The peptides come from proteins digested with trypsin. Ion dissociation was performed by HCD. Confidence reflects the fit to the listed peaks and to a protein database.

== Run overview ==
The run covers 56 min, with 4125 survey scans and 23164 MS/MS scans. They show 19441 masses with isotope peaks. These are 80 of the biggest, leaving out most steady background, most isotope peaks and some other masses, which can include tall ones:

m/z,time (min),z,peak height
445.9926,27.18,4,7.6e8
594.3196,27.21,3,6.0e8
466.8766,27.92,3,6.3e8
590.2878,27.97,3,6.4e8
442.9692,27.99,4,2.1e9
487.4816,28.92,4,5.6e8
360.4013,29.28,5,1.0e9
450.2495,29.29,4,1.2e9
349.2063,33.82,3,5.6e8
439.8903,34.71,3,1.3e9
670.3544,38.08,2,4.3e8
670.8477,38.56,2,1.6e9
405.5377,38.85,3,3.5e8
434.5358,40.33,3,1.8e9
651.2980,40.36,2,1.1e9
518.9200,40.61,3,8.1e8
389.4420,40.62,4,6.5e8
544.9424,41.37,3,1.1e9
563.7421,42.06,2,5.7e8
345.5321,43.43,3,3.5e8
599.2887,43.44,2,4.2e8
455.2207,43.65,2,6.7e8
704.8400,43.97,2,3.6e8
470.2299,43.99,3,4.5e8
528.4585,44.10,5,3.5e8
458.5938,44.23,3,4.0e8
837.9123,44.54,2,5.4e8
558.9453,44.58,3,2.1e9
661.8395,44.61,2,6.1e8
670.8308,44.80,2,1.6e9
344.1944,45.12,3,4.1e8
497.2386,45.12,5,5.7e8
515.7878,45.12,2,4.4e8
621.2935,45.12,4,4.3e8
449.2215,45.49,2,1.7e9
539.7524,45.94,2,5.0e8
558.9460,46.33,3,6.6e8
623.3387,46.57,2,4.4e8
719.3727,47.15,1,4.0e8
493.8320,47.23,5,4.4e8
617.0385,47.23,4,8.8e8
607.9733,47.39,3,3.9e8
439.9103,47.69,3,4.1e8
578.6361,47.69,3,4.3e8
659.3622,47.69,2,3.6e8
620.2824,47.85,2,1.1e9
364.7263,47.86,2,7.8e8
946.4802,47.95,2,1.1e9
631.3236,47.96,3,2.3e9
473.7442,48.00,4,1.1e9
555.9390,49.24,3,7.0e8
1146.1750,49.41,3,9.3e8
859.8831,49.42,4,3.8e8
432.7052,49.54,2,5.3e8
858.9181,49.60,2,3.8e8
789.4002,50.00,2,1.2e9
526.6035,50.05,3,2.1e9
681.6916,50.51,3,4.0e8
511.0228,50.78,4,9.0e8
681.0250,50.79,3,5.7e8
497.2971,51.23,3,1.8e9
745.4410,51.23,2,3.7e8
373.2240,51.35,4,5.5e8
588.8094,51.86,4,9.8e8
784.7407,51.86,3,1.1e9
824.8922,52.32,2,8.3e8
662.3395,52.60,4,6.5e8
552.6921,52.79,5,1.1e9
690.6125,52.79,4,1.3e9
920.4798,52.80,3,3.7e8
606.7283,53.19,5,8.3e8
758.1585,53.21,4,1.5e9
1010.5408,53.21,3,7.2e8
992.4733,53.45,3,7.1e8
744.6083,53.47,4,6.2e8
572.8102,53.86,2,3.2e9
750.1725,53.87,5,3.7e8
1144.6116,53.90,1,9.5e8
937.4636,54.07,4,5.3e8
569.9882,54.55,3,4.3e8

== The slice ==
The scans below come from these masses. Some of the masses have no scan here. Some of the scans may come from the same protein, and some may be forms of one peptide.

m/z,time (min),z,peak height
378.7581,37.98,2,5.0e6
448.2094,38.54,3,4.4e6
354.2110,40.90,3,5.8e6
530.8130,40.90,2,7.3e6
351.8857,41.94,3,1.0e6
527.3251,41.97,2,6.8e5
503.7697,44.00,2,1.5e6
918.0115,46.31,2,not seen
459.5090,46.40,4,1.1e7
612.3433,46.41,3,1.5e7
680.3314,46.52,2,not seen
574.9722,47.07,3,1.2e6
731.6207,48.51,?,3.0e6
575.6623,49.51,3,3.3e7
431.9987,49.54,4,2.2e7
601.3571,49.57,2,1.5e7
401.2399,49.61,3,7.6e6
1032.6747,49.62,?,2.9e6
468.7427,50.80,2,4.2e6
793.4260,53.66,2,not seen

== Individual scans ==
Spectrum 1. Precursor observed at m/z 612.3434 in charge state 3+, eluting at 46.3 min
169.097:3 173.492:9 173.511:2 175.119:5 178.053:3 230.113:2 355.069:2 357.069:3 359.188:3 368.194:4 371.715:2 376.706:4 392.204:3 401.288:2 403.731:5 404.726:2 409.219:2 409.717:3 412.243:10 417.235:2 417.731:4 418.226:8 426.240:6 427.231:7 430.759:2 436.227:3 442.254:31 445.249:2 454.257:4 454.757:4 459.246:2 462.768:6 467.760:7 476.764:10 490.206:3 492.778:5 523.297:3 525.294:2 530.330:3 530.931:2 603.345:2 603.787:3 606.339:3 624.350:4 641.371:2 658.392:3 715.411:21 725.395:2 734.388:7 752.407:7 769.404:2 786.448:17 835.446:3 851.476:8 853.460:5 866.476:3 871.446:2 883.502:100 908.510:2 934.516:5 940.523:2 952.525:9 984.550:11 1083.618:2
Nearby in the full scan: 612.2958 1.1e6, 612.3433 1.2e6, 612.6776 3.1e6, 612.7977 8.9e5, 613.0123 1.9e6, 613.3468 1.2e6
Proposed sequence: SGKHLTQVTPAGQEIIR
Reliability: 99%
Fragment matches: {"883.502": "y8+", "442.254": "y8++", "715.411": "y6+", "786.448": "y7+", "984.550": "y9+", "476.764": "b9++", "952.525": "b9+", "851.476": "b8+", "467.760": "b9-H2O++", "752.407": "b7+", "426.240": "b8++", "175.119": "y1+", "934.516": "b9-H2O+", "492.778": "y9++", "417.731": "b8-NH3++", "624.350": "b6+", "368.194": "b7-NH3++", "376.706": "b7++", "523.297": "b5+", "866.476": "y8-NH3+", "530.330": "y4+", "169.097": "PA internal", "606.339": "y11++", "392.204": "b4-H2O+", "658.392": "y5+", "1083.618": "y10+", "417.235": "b8-H2O++", "401.288": "y3+", "525.294": "b10++", "230.113": "TQ internal"}

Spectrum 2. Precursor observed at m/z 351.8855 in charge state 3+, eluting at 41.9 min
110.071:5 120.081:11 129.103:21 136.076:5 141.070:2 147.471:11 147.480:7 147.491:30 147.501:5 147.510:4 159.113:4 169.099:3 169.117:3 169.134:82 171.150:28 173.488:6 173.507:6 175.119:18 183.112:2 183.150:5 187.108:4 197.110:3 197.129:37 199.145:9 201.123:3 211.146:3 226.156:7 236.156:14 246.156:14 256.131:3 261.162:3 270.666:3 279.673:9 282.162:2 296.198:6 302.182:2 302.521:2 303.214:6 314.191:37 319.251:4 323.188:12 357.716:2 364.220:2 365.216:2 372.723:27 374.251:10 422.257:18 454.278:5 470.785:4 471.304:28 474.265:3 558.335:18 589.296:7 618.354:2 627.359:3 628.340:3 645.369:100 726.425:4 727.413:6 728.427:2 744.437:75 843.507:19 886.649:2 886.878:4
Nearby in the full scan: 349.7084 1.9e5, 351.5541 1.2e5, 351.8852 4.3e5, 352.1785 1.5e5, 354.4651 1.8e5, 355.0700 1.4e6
Proposed sequence: IPVVSSPKAR
Reliability: 99%
Fragment matches: {"645.369": "y6+", "169.134": "PV-CO internal", "744.437": "y7+", "197.129": "PV internal", "314.191": "y9+++", "171.150": "VV-CO internal", "471.304": "y4+", "372.723": "y7++", "843.507": "y8+", "175.119": "y1+", "422.257": "y8++", "558.335": "y5+", "246.156": "y2+", "236.156": "y4++", "323.188": "y6++", "374.251": "y3+", "279.673": "y5++", "199.145": "VV internal", "226.156": "PK internal", "727.413": "y7-NH3+", "296.198": "PVV internal", "183.150": "a2+", "454.278": "y4-NH3+", "187.108": "VS internal", "470.785": "y9++", "159.113": "VS-CO internal", "726.425": "y7-H2O+", "169.099": "VS-H2O internal", "270.666": "y5-H2O++", "627.359": "y6-H2O+", "211.146": "b2+", "628.340": "y6-NH3+"}

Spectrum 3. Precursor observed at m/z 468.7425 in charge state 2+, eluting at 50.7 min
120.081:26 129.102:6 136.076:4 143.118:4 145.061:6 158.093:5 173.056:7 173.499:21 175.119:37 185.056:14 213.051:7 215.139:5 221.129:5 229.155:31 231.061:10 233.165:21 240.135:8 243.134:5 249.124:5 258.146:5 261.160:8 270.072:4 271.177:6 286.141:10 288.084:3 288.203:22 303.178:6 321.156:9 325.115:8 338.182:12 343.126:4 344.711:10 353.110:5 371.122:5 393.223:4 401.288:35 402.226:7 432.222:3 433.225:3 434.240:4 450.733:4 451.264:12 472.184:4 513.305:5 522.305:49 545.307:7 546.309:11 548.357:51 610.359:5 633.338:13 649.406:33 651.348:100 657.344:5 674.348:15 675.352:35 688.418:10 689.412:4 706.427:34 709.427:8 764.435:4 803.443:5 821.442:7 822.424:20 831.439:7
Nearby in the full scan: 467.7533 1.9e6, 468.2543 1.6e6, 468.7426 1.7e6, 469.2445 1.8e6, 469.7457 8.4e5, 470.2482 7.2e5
Proposed sequence: DGIEALYR
Reliability: 99%
Fragment matches: {"651.348": "y5+", "522.305": "y4+", "175.119": "y1+", "633.338": "y5-H2O+", "338.182": "y2+", "451.264": "y3+", "286.141": "b3+", "321.156": "y2-NH3+", "173.056": "b2+", "402.226": "y7-H2O++", "821.442": "y7+", "145.061": "a2+", "258.146": "a3+", "803.443": "y7-H2O+", "158.093": "y1-NH3+", "136.076": "Y immonium", "434.240": "y3-NH3+", "764.435": "y6+"}

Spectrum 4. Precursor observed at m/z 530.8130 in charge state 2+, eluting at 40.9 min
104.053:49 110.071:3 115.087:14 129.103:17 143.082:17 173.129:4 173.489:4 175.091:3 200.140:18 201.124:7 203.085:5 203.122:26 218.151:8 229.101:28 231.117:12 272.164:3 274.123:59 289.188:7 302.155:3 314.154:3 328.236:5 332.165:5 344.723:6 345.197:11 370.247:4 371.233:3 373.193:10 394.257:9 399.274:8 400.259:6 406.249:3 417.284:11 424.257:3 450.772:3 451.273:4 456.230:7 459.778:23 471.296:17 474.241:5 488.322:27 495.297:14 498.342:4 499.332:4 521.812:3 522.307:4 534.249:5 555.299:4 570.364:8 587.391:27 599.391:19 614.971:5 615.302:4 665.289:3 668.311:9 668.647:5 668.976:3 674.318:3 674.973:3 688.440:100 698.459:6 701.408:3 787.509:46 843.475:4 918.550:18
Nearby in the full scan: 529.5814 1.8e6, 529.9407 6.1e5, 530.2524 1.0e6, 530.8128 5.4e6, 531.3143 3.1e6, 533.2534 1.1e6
Proposed sequence: AAMVTVAKAKA
Reliability: 99%
Fragment matches: {"688.440": "y7+", "274.123": "b3+", "104.053": "M immonium", "787.509": "y8+", "488.322": "y5+", "587.391": "y6+", "203.122": "MV-CO internal", "459.778": "y9++", "918.550": "y9+", "200.140": "y2-H2O+", "143.082": "b2+", "471.296": "y5-NH3+", "115.087": "a2+", "495.297": "y10++", "231.117": "MV internal", "417.284": "y4+", "345.197": "a4+", "373.193": "b4+", "394.257": "y8++", "218.151": "y2+", "399.274": "y4-H2O+", "570.364": "y6-NH3+", "456.230": "b5-H2O+", "289.188": "y3+", "201.124": "y2-NH3+", "400.259": "y4-NH3+", "344.723": "y7++", "203.085": "AM internal", "332.165": "MVT internal", "474.241": "b5+", "328.236": "KAK internal", "843.475": "b9+", "555.299": "b6-H2O+", "522.307": "p-NH3++", "451.273": "y9-H2O++ 13C", "370.247": "VAKA internal", "371.233": "VTVA internal", "302.155": "AMV internal", "450.772": "y9-H2O++", "175.091": "AM-CO internal", "272.164": "y3-NH3+", "521.812": "p-H2O++", "314.154": "MVT-H2O internal"}

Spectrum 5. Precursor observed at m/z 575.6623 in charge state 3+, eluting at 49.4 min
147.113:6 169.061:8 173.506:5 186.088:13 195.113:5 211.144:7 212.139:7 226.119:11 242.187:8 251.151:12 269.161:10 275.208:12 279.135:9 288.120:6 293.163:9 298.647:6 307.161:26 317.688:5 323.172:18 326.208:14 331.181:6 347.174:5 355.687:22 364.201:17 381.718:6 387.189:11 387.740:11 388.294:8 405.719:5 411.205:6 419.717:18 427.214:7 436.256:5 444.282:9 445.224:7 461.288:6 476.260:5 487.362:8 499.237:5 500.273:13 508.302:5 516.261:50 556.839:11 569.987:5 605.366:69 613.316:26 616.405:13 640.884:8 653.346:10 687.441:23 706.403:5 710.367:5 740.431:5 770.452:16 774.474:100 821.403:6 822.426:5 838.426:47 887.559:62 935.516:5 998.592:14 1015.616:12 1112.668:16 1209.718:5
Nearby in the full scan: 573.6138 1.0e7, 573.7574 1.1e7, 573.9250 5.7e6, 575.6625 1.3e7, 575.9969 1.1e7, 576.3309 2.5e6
Proposed sequence: GQKMAPPQISAEVLKK
Reliability: 99%
Fragment matches: {"774.474": "y7+", "605.366": "y11++", "887.559": "y8+", "516.261": "b5+", "838.426": "b8+", "307.161": "b6++", "613.316": "b6+", "687.441": "y6+", "355.687": "b7++", "419.717": "b8++", "323.172": "PPQ internal", "770.452": "y14++", "1112.668": "y10+", "998.592": "y9-NH3+", "616.405": "y5+", "186.088": "b2+", "1015.616": "y9+", "275.208": "y2+", "387.740": "y7++", "387.189": "SAEV internal", "556.839": "y10++", "226.119": "PQ internal", "444.282": "y8++", "388.294": "y3+", "640.884": "y12++", "169.061": "b2-NH3+", "487.362": "y4+", "242.187": "LK internal", "445.224": "b4+", "427.214": "b4-H2O+", "331.181": "KMA internal", "411.205": "b8-NH3++", "147.113": "y1+", "821.403": "b8-NH3+", "298.647": "b6-NH3++", "288.120": "SAE internal", "347.174": "b7-NH3++", "499.237": "b5-NH3+", "476.260": "b9++", "569.987": "p-NH3+++", "1209.718": "y11+", "706.403": "y13++", "195.113": "PP internal", "436.256": "PPQI internal", "710.367": "b7+"}

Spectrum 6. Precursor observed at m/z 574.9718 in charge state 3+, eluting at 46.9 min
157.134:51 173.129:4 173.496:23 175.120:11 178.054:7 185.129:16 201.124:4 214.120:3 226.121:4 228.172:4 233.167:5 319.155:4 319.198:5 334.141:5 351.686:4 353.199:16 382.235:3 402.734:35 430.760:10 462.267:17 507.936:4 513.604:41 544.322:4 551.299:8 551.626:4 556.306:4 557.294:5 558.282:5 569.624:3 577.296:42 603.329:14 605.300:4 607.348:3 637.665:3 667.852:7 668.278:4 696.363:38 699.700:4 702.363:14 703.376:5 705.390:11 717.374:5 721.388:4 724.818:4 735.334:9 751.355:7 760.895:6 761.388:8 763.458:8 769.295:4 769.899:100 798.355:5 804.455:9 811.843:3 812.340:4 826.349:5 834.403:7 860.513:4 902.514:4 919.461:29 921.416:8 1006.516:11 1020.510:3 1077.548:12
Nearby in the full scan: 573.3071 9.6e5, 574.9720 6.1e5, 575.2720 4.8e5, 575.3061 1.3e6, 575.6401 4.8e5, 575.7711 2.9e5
Proposed sequence: AIFGEKASDVKDSSLR
Reliability: 99%
Fragment matches: {"769.899": "y14++", "157.134": "a2+", "577.296": "y5+", "513.604": "y14+++", "696.363": "y13++", "402.734": "y7++", "919.461": "b9+", "462.267": "y4+", "185.129": "b2+", "353.199": "y6++", "603.329": "y11++", "1077.548": "y10+", "705.390": "y6+", "1006.516": "y9+", "175.120": "y1+", "804.455": "y7+", "761.388": "y14-NH3++", "551.299": "y15+++", "667.852": "y12++", "760.895": "y14-H2O++", "334.141": "FGE internal", "173.129": "SL-CO internal", "201.124": "SL internal", "228.172": "VK internal"}

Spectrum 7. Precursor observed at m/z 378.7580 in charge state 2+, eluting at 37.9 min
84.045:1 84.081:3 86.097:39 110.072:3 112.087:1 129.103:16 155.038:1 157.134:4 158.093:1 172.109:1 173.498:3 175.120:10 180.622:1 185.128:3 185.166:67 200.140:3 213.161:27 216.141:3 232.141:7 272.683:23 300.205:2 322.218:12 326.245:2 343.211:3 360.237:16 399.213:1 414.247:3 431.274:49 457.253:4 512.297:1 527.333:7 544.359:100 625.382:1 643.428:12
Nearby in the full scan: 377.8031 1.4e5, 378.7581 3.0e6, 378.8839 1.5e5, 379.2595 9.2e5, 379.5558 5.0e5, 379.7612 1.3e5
Proposed sequence: LVLAKGR
Reliability: 95%
Fragment matches: {"544.359": "y5+", "185.166": "a2+", "431.274": "y4+", "86.097": "L/I immonium", "213.161": "b2+", "272.683": "y5++", "360.237": "y3+", "643.428": "y6+", "322.218": "y6++", "175.120": "y1+", "527.333": "y5-NH3+", "232.141": "y2+", "157.134": "LA-CO internal", "343.211": "y3-NH3+", "216.141": "y4++", "84.081": "K-NH3 immonium", "185.128": "LA internal", "200.140": "AK internal", "414.247": "y4-NH3+", "326.245": "b3+", "158.093": "y1-NH3+", "112.087": "R-NH3 immonium"}

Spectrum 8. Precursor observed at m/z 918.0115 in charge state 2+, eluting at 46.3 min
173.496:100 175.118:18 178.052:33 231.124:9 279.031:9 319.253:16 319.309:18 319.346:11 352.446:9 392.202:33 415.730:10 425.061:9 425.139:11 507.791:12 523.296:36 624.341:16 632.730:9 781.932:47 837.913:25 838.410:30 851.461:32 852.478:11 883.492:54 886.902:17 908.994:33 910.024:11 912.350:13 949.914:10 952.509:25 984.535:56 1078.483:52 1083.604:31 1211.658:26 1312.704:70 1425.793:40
The same neutral mass as scan 1, at another charge and at about the same time. The peaks in common include scan 1's b5+, b6+, b8+, b9+, y1+, y8+, y9+ and y10+.
Proposed sequence: SGKHLTQVTPAGQEIIR
Reliability: 99%
Fragment matches: {"1312.704": "y12+", "984.535": "y9+", "883.492": "y8+", "781.932": "y14++", "1425.793": "y13+", "523.296": "b5+", "392.202": "b4-H2O+", "908.994": "p-H2O++", "851.461": "b8+", "1083.604": "y10+", "1211.658": "y11+", "952.509": "b9+", "175.118": "y1+", "624.341": "b6+"}

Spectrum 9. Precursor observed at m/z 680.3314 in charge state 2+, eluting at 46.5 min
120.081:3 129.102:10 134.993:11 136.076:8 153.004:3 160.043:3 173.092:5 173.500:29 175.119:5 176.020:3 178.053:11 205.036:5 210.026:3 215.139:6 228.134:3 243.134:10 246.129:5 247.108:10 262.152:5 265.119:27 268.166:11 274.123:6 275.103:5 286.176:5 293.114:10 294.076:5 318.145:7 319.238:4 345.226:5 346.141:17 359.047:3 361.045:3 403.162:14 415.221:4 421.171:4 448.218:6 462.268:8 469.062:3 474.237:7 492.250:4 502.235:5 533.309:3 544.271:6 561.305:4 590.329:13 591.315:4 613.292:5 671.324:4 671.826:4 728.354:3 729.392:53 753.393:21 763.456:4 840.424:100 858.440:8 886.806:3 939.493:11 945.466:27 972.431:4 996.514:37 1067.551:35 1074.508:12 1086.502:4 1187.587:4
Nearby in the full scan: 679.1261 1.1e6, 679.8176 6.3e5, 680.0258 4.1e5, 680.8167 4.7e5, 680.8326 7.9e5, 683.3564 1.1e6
Proposed sequence: EYAGVSYQTVSR
Reliability: 99%
Fragment matches: {"840.424": "y7+", "996.514": "y9+", "1067.551": "y10+", "265.119": "a2+", "753.393": "y6+", "346.141": "b3-H2O+", "403.162": "b4-H2O+", "590.329": "y5+", "939.493": "y8+", "293.114": "b2+", "462.268": "y4+", "136.076": "Y immonium", "262.152": "y2+", "275.103": "b2-H2O+", "175.119": "y1+", "502.235": "b5-H2O+", "421.171": "b4+", "671.826": "p-NH3++", "671.324": "p-H2O++", "492.250": "YQTV internal", "228.134": "AGV internal"}

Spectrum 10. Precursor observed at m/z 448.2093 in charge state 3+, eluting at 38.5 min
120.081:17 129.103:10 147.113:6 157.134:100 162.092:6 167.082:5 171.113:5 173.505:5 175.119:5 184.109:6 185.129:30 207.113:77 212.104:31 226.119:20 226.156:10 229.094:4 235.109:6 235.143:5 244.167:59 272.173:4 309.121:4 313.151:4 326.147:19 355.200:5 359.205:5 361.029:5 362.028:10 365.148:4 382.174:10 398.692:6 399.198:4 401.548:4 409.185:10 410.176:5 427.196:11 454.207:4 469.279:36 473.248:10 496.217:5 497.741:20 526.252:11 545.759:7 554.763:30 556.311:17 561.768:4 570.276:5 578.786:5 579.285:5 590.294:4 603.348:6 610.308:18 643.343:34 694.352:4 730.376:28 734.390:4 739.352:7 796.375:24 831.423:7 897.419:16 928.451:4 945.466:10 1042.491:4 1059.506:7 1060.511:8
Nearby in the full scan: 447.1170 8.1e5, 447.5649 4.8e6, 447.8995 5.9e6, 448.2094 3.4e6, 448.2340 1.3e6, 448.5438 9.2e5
Proposed sequence: SFGGPTGEHNSPR
Reliability: 99%
Fragment matches: {"207.113": "a2+", "212.104": "GGP internal", "554.763": "y11++", "796.375": "y7+", "497.741": "y9++", "610.308": "y5+", "120.081": "F immonium", "897.419": "y8+", "526.252": "y10++", "473.248": "y4+", "545.759": "y11-H2O++", "739.352": "y6+", "398.692": "y7++", "235.109": "b2+", "359.205": "y3+", "175.119": "y1+", "272.173": "y2+", "313.151": "GGPT internal"}

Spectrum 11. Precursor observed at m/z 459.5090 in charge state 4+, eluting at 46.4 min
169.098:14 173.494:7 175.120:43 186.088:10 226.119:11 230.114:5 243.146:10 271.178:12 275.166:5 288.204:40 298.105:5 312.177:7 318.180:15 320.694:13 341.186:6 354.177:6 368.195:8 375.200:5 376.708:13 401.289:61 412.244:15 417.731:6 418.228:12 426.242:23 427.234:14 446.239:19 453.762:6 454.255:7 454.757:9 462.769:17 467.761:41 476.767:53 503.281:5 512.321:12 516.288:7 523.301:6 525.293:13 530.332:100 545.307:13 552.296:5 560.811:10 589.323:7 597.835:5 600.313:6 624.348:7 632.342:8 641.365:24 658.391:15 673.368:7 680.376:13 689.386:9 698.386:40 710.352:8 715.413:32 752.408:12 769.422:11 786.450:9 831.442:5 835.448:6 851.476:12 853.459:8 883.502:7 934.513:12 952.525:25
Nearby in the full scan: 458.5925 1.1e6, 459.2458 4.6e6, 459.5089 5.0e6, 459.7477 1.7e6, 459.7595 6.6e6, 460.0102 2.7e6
Same neutral mass as scan 1, in a different charge state and at about the same time. Recurring here: scan 1's b10++, y1+, y3+, y4+, y5+, y6+, y7+ and y8+.
Proposed sequence: SGKHLTQVTPAGQEIIR
Reliability: 99%
Fragment matches: {"530.332": "y4+", "401.289": "y3+", "476.767": "b9++", "175.120": "y1+", "467.761": "b9-H2O++", "288.204": "y2+", "698.386": "y6-NH3+", "715.413": "y6+", "952.525": "b9+", "641.365": "y5-NH3+", "426.242": "b8++", "658.391": "y5+", "318.180": "b9+++", "169.098": "PA internal", "376.708": "b7++", "320.694": "y5-H2O++", "525.293": "b10++", "934.513": "b9-H2O+", "851.476": "b8+", "512.321": "y4-H2O+", "752.408": "b7+", "271.178": "y2-NH3+", "226.119": "PAG internal", "769.422": "y7-NH3+", "560.811": "b11++", "186.088": "GQ internal", "786.450": "y7+", "368.195": "b7-NH3++", "624.348": "b6+", "516.288": "b10-H2O++", "883.502": "y8+", "589.323": "b12++", "417.731": "b8-NH3++", "354.177": "PAGQ internal", "523.301": "b5+", "597.835": "y11-NH3++", "230.114": "TQ internal", "552.296": "b11-NH3++"}

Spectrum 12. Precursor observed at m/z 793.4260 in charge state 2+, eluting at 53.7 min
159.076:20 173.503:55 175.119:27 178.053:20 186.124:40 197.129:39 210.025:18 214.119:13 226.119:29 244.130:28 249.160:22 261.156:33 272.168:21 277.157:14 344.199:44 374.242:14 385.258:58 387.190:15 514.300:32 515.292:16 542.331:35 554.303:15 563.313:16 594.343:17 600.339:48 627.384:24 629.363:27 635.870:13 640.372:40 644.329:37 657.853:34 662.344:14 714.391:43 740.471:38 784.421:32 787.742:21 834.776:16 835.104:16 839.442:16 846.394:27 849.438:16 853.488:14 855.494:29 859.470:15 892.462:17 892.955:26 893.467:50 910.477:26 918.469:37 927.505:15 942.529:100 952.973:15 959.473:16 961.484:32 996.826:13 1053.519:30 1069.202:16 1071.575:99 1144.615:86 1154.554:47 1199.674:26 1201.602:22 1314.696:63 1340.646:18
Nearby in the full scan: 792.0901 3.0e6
Proposed sequence: SAIDKESDLLEPLR
Reliability: 99%
Fragment matches: {"942.529": "y8+", "1071.575": "y9+", "1314.696": "y11+", "385.258": "y3+", "600.339": "y10++", "714.391": "y12++", "740.471": "y6+", "644.329": "b6+", "657.853": "y11++", "514.300": "y4+", "784.421": "p-H2O++", "855.494": "y7+", "244.130": "DK internal", "175.119": "y1+", "846.394": "b8+", "1199.674": "y10+", "627.384": "y5+", "1201.602": "b11+", "159.076": "b2+", "959.473": "b9+", "515.292": "b5+", "387.190": "b4+"}

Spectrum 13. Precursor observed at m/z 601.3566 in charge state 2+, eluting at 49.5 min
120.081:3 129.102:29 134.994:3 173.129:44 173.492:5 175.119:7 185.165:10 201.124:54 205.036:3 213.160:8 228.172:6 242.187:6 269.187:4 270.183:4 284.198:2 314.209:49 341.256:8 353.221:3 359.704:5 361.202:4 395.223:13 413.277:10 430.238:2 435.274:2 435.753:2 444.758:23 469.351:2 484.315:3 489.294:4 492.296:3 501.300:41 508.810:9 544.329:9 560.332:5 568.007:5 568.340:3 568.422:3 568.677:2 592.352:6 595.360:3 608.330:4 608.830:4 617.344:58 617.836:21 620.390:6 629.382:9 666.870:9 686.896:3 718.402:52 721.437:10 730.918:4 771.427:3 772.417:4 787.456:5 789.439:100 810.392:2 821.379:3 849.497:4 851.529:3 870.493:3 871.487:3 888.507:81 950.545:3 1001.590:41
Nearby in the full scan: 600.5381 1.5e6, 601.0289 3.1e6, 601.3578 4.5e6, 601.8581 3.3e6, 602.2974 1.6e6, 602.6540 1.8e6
Proposed sequence: SIIVATGAKWR
Reliability: 99%
Fragment matches: {"789.439": "y7+", "888.507": "y8+", "201.124": "b2+", "718.402": "y6+", "314.209": "b3+", "173.129": "a2+", "1001.590": "y9+", "501.300": "y9++", "444.758": "y8++", "395.223": "y7++", "185.165": "IV-CO internal", "413.277": "b4+", "213.160": "IV internal", "175.119": "y1+", "592.352": "p-H2O++", "359.704": "y6++", "560.332": "y4+", "361.202": "y2+", "489.294": "y3+", "772.417": "y7-NH3+", "492.296": "y9-H2O++", "484.315": "b5+", "871.487": "y8-NH3+", "771.427": "y7-H2O+", "870.493": "y8-H2O+", "284.198": "IVA internal", "435.753": "y8-H2O++"}

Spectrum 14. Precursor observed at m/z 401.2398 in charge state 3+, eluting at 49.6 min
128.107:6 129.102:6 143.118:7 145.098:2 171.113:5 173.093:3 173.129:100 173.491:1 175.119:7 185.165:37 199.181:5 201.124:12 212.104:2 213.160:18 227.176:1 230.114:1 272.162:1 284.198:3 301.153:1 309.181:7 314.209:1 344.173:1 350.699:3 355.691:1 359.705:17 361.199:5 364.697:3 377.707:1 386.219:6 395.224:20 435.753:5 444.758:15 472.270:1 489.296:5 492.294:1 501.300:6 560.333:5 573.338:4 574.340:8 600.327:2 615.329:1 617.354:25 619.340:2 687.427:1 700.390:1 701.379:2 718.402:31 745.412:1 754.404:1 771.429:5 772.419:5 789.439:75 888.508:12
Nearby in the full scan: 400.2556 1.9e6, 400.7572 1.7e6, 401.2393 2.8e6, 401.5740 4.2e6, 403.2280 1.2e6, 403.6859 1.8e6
Same neutral mass as scan 13, at another charge and at about the same time. Shared peaks include scan 13's y4+, y6+, y6++, y7+, y7++, y8+, y8++ and y9++.
Proposed sequence: SIIVATGAKWR
Reliability: 99%
Fragment matches: {"173.129": "a2+", "789.439": "y7+", "185.165": "IV-CO internal", "718.402": "y6+", "617.354": "y5+", "395.224": "y7++", "213.160": "IV internal", "359.705": "y6++", "444.758": "y8++", "201.124": "b2+", "888.508": "y8+", "175.119": "y1+", "309.181": "y5++", "143.118": "VA-CO internal", "501.300": "y9++", "386.219": "y7-H2O++", "361.199": "y2+", "772.419": "y7-NH3+", "171.113": "VA internal", "199.181": "II-CO internal", "489.296": "y3+", "771.429": "y7-H2O+", "435.753": "y8-H2O++", "560.333": "y4+", "350.699": "y6-H2O++", "284.198": "IVA internal", "173.093": "AT internal", "145.098": "AT-CO internal", "701.379": "y6-NH3+", "600.327": "y5-NH3+", "212.104": "ATG-H2O internal", "227.176": "II internal", "472.270": "y3-NH3+", "301.153": "ATGA internal", "492.294": "y9-H2O++", "700.390": "y6-H2O+", "344.173": "y2-NH3+", "272.162": "VAT internal", "314.209": "b3+", "230.114": "ATG internal"}

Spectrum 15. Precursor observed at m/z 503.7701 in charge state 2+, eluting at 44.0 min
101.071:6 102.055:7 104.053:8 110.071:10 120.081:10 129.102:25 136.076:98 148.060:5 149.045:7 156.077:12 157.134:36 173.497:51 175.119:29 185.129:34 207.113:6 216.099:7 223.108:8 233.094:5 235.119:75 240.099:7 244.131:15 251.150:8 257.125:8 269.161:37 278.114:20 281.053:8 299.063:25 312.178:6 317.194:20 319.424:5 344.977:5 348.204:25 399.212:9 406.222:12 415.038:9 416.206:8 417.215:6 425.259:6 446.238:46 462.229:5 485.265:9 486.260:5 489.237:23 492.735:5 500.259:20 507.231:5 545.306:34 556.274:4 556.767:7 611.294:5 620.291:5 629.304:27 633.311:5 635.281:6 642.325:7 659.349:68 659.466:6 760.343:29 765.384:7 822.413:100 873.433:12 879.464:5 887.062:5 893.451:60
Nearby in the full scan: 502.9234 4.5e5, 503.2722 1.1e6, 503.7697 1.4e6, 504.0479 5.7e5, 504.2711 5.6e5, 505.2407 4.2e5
Proposed sequence: IAYNVEAAR
Reliability: 99%
Fragment matches: {"822.413": "y7+", "136.076": "Y immonium", "659.349": "y6+", "893.451": "y8+", "446.238": "y4+", "157.134": "a2+", "545.306": "y5+", "185.129": "b2+", "175.119": "y1+", "278.114": "YN internal", "317.194": "y3+", "102.055": "E immonium", "642.325": "y6-NH3+"}

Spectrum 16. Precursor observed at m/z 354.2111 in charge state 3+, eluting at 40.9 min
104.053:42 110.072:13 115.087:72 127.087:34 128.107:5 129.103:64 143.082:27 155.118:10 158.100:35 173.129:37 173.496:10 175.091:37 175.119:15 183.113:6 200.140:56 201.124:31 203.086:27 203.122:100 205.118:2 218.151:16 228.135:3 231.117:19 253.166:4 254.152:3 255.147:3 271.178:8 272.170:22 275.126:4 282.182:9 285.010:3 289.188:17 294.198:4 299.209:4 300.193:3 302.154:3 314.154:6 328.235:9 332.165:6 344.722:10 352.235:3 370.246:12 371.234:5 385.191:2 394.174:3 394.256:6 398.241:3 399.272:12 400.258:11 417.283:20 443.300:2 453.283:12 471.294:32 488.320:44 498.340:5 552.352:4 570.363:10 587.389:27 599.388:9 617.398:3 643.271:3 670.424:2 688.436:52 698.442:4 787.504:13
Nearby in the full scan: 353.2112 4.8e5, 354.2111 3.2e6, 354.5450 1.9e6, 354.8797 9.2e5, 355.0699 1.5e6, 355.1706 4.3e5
Same neutral mass as scan 4, at another charge and at about the same time. Shared peaks include scan 4's y3+, y4+, y5+, y6+, y7+, y7++, y8+ and y8++.
Proposed sequence: AAMVTVAKAKA
Reliability: 99%
Fragment matches: {"203.122": "MV-CO internal", "115.087": "a2+", "200.140": "y2-H2O+", "688.436": "y7+", "488.320": "y5+", "104.053": "M immonium", "175.091": "AM-CO internal", "471.294": "y5-NH3+", "201.124": "y2-NH3+", "587.389": "y6+", "143.082": "b2+", "203.086": "AM internal", "417.283": "y4+", "231.117": "MV internal", "289.188": "y3+", "218.151": "y2+", "787.504": "y8+", "370.246": "VAKA internal", "399.272": "y4-H2O+", "400.258": "y4-NH3+", "570.363": "y6-NH3+", "344.722": "y7++", "328.235": "KAK internal", "282.182": "VTV-H2O internal", "271.178": "y3-H2O+", "332.165": "MVT internal", "314.154": "MVT-H2O internal", "394.256": "y8++", "299.209": "VAK internal", "294.198": "y6++", "300.193": "VTV internal", "302.154": "AMV internal", "670.424": "y7-H2O+"}

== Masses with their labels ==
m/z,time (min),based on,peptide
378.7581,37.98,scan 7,LVLAKGR
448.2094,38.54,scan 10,SFGGPTGEHNSPR
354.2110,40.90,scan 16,AAMVTVAKAKA
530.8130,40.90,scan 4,AAMVTVAKAKA
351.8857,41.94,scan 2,IPVVSSPKAR
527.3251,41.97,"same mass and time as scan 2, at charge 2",IPVVSSPKAR
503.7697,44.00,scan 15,IAYNVEAAR
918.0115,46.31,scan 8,SGKHLTQVTPAGQEIIR
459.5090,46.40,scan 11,SGKHLTQVTPAGQEIIR
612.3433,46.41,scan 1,SGKHLTQVTPAGQEIIR
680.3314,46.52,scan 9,EYAGVSYQTVSR
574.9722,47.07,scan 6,AIFGEKASDVKDSSLR
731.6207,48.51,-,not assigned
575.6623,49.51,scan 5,GQKMAPPQISAEVLKK
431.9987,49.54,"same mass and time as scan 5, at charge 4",GQKMAPPQISAEVLKK
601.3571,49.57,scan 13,SIIVATGAKWR
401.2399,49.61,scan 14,SIIVATGAKWR
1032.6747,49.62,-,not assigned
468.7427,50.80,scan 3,DGIEALYR
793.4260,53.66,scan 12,SAIDKESDLLEPLR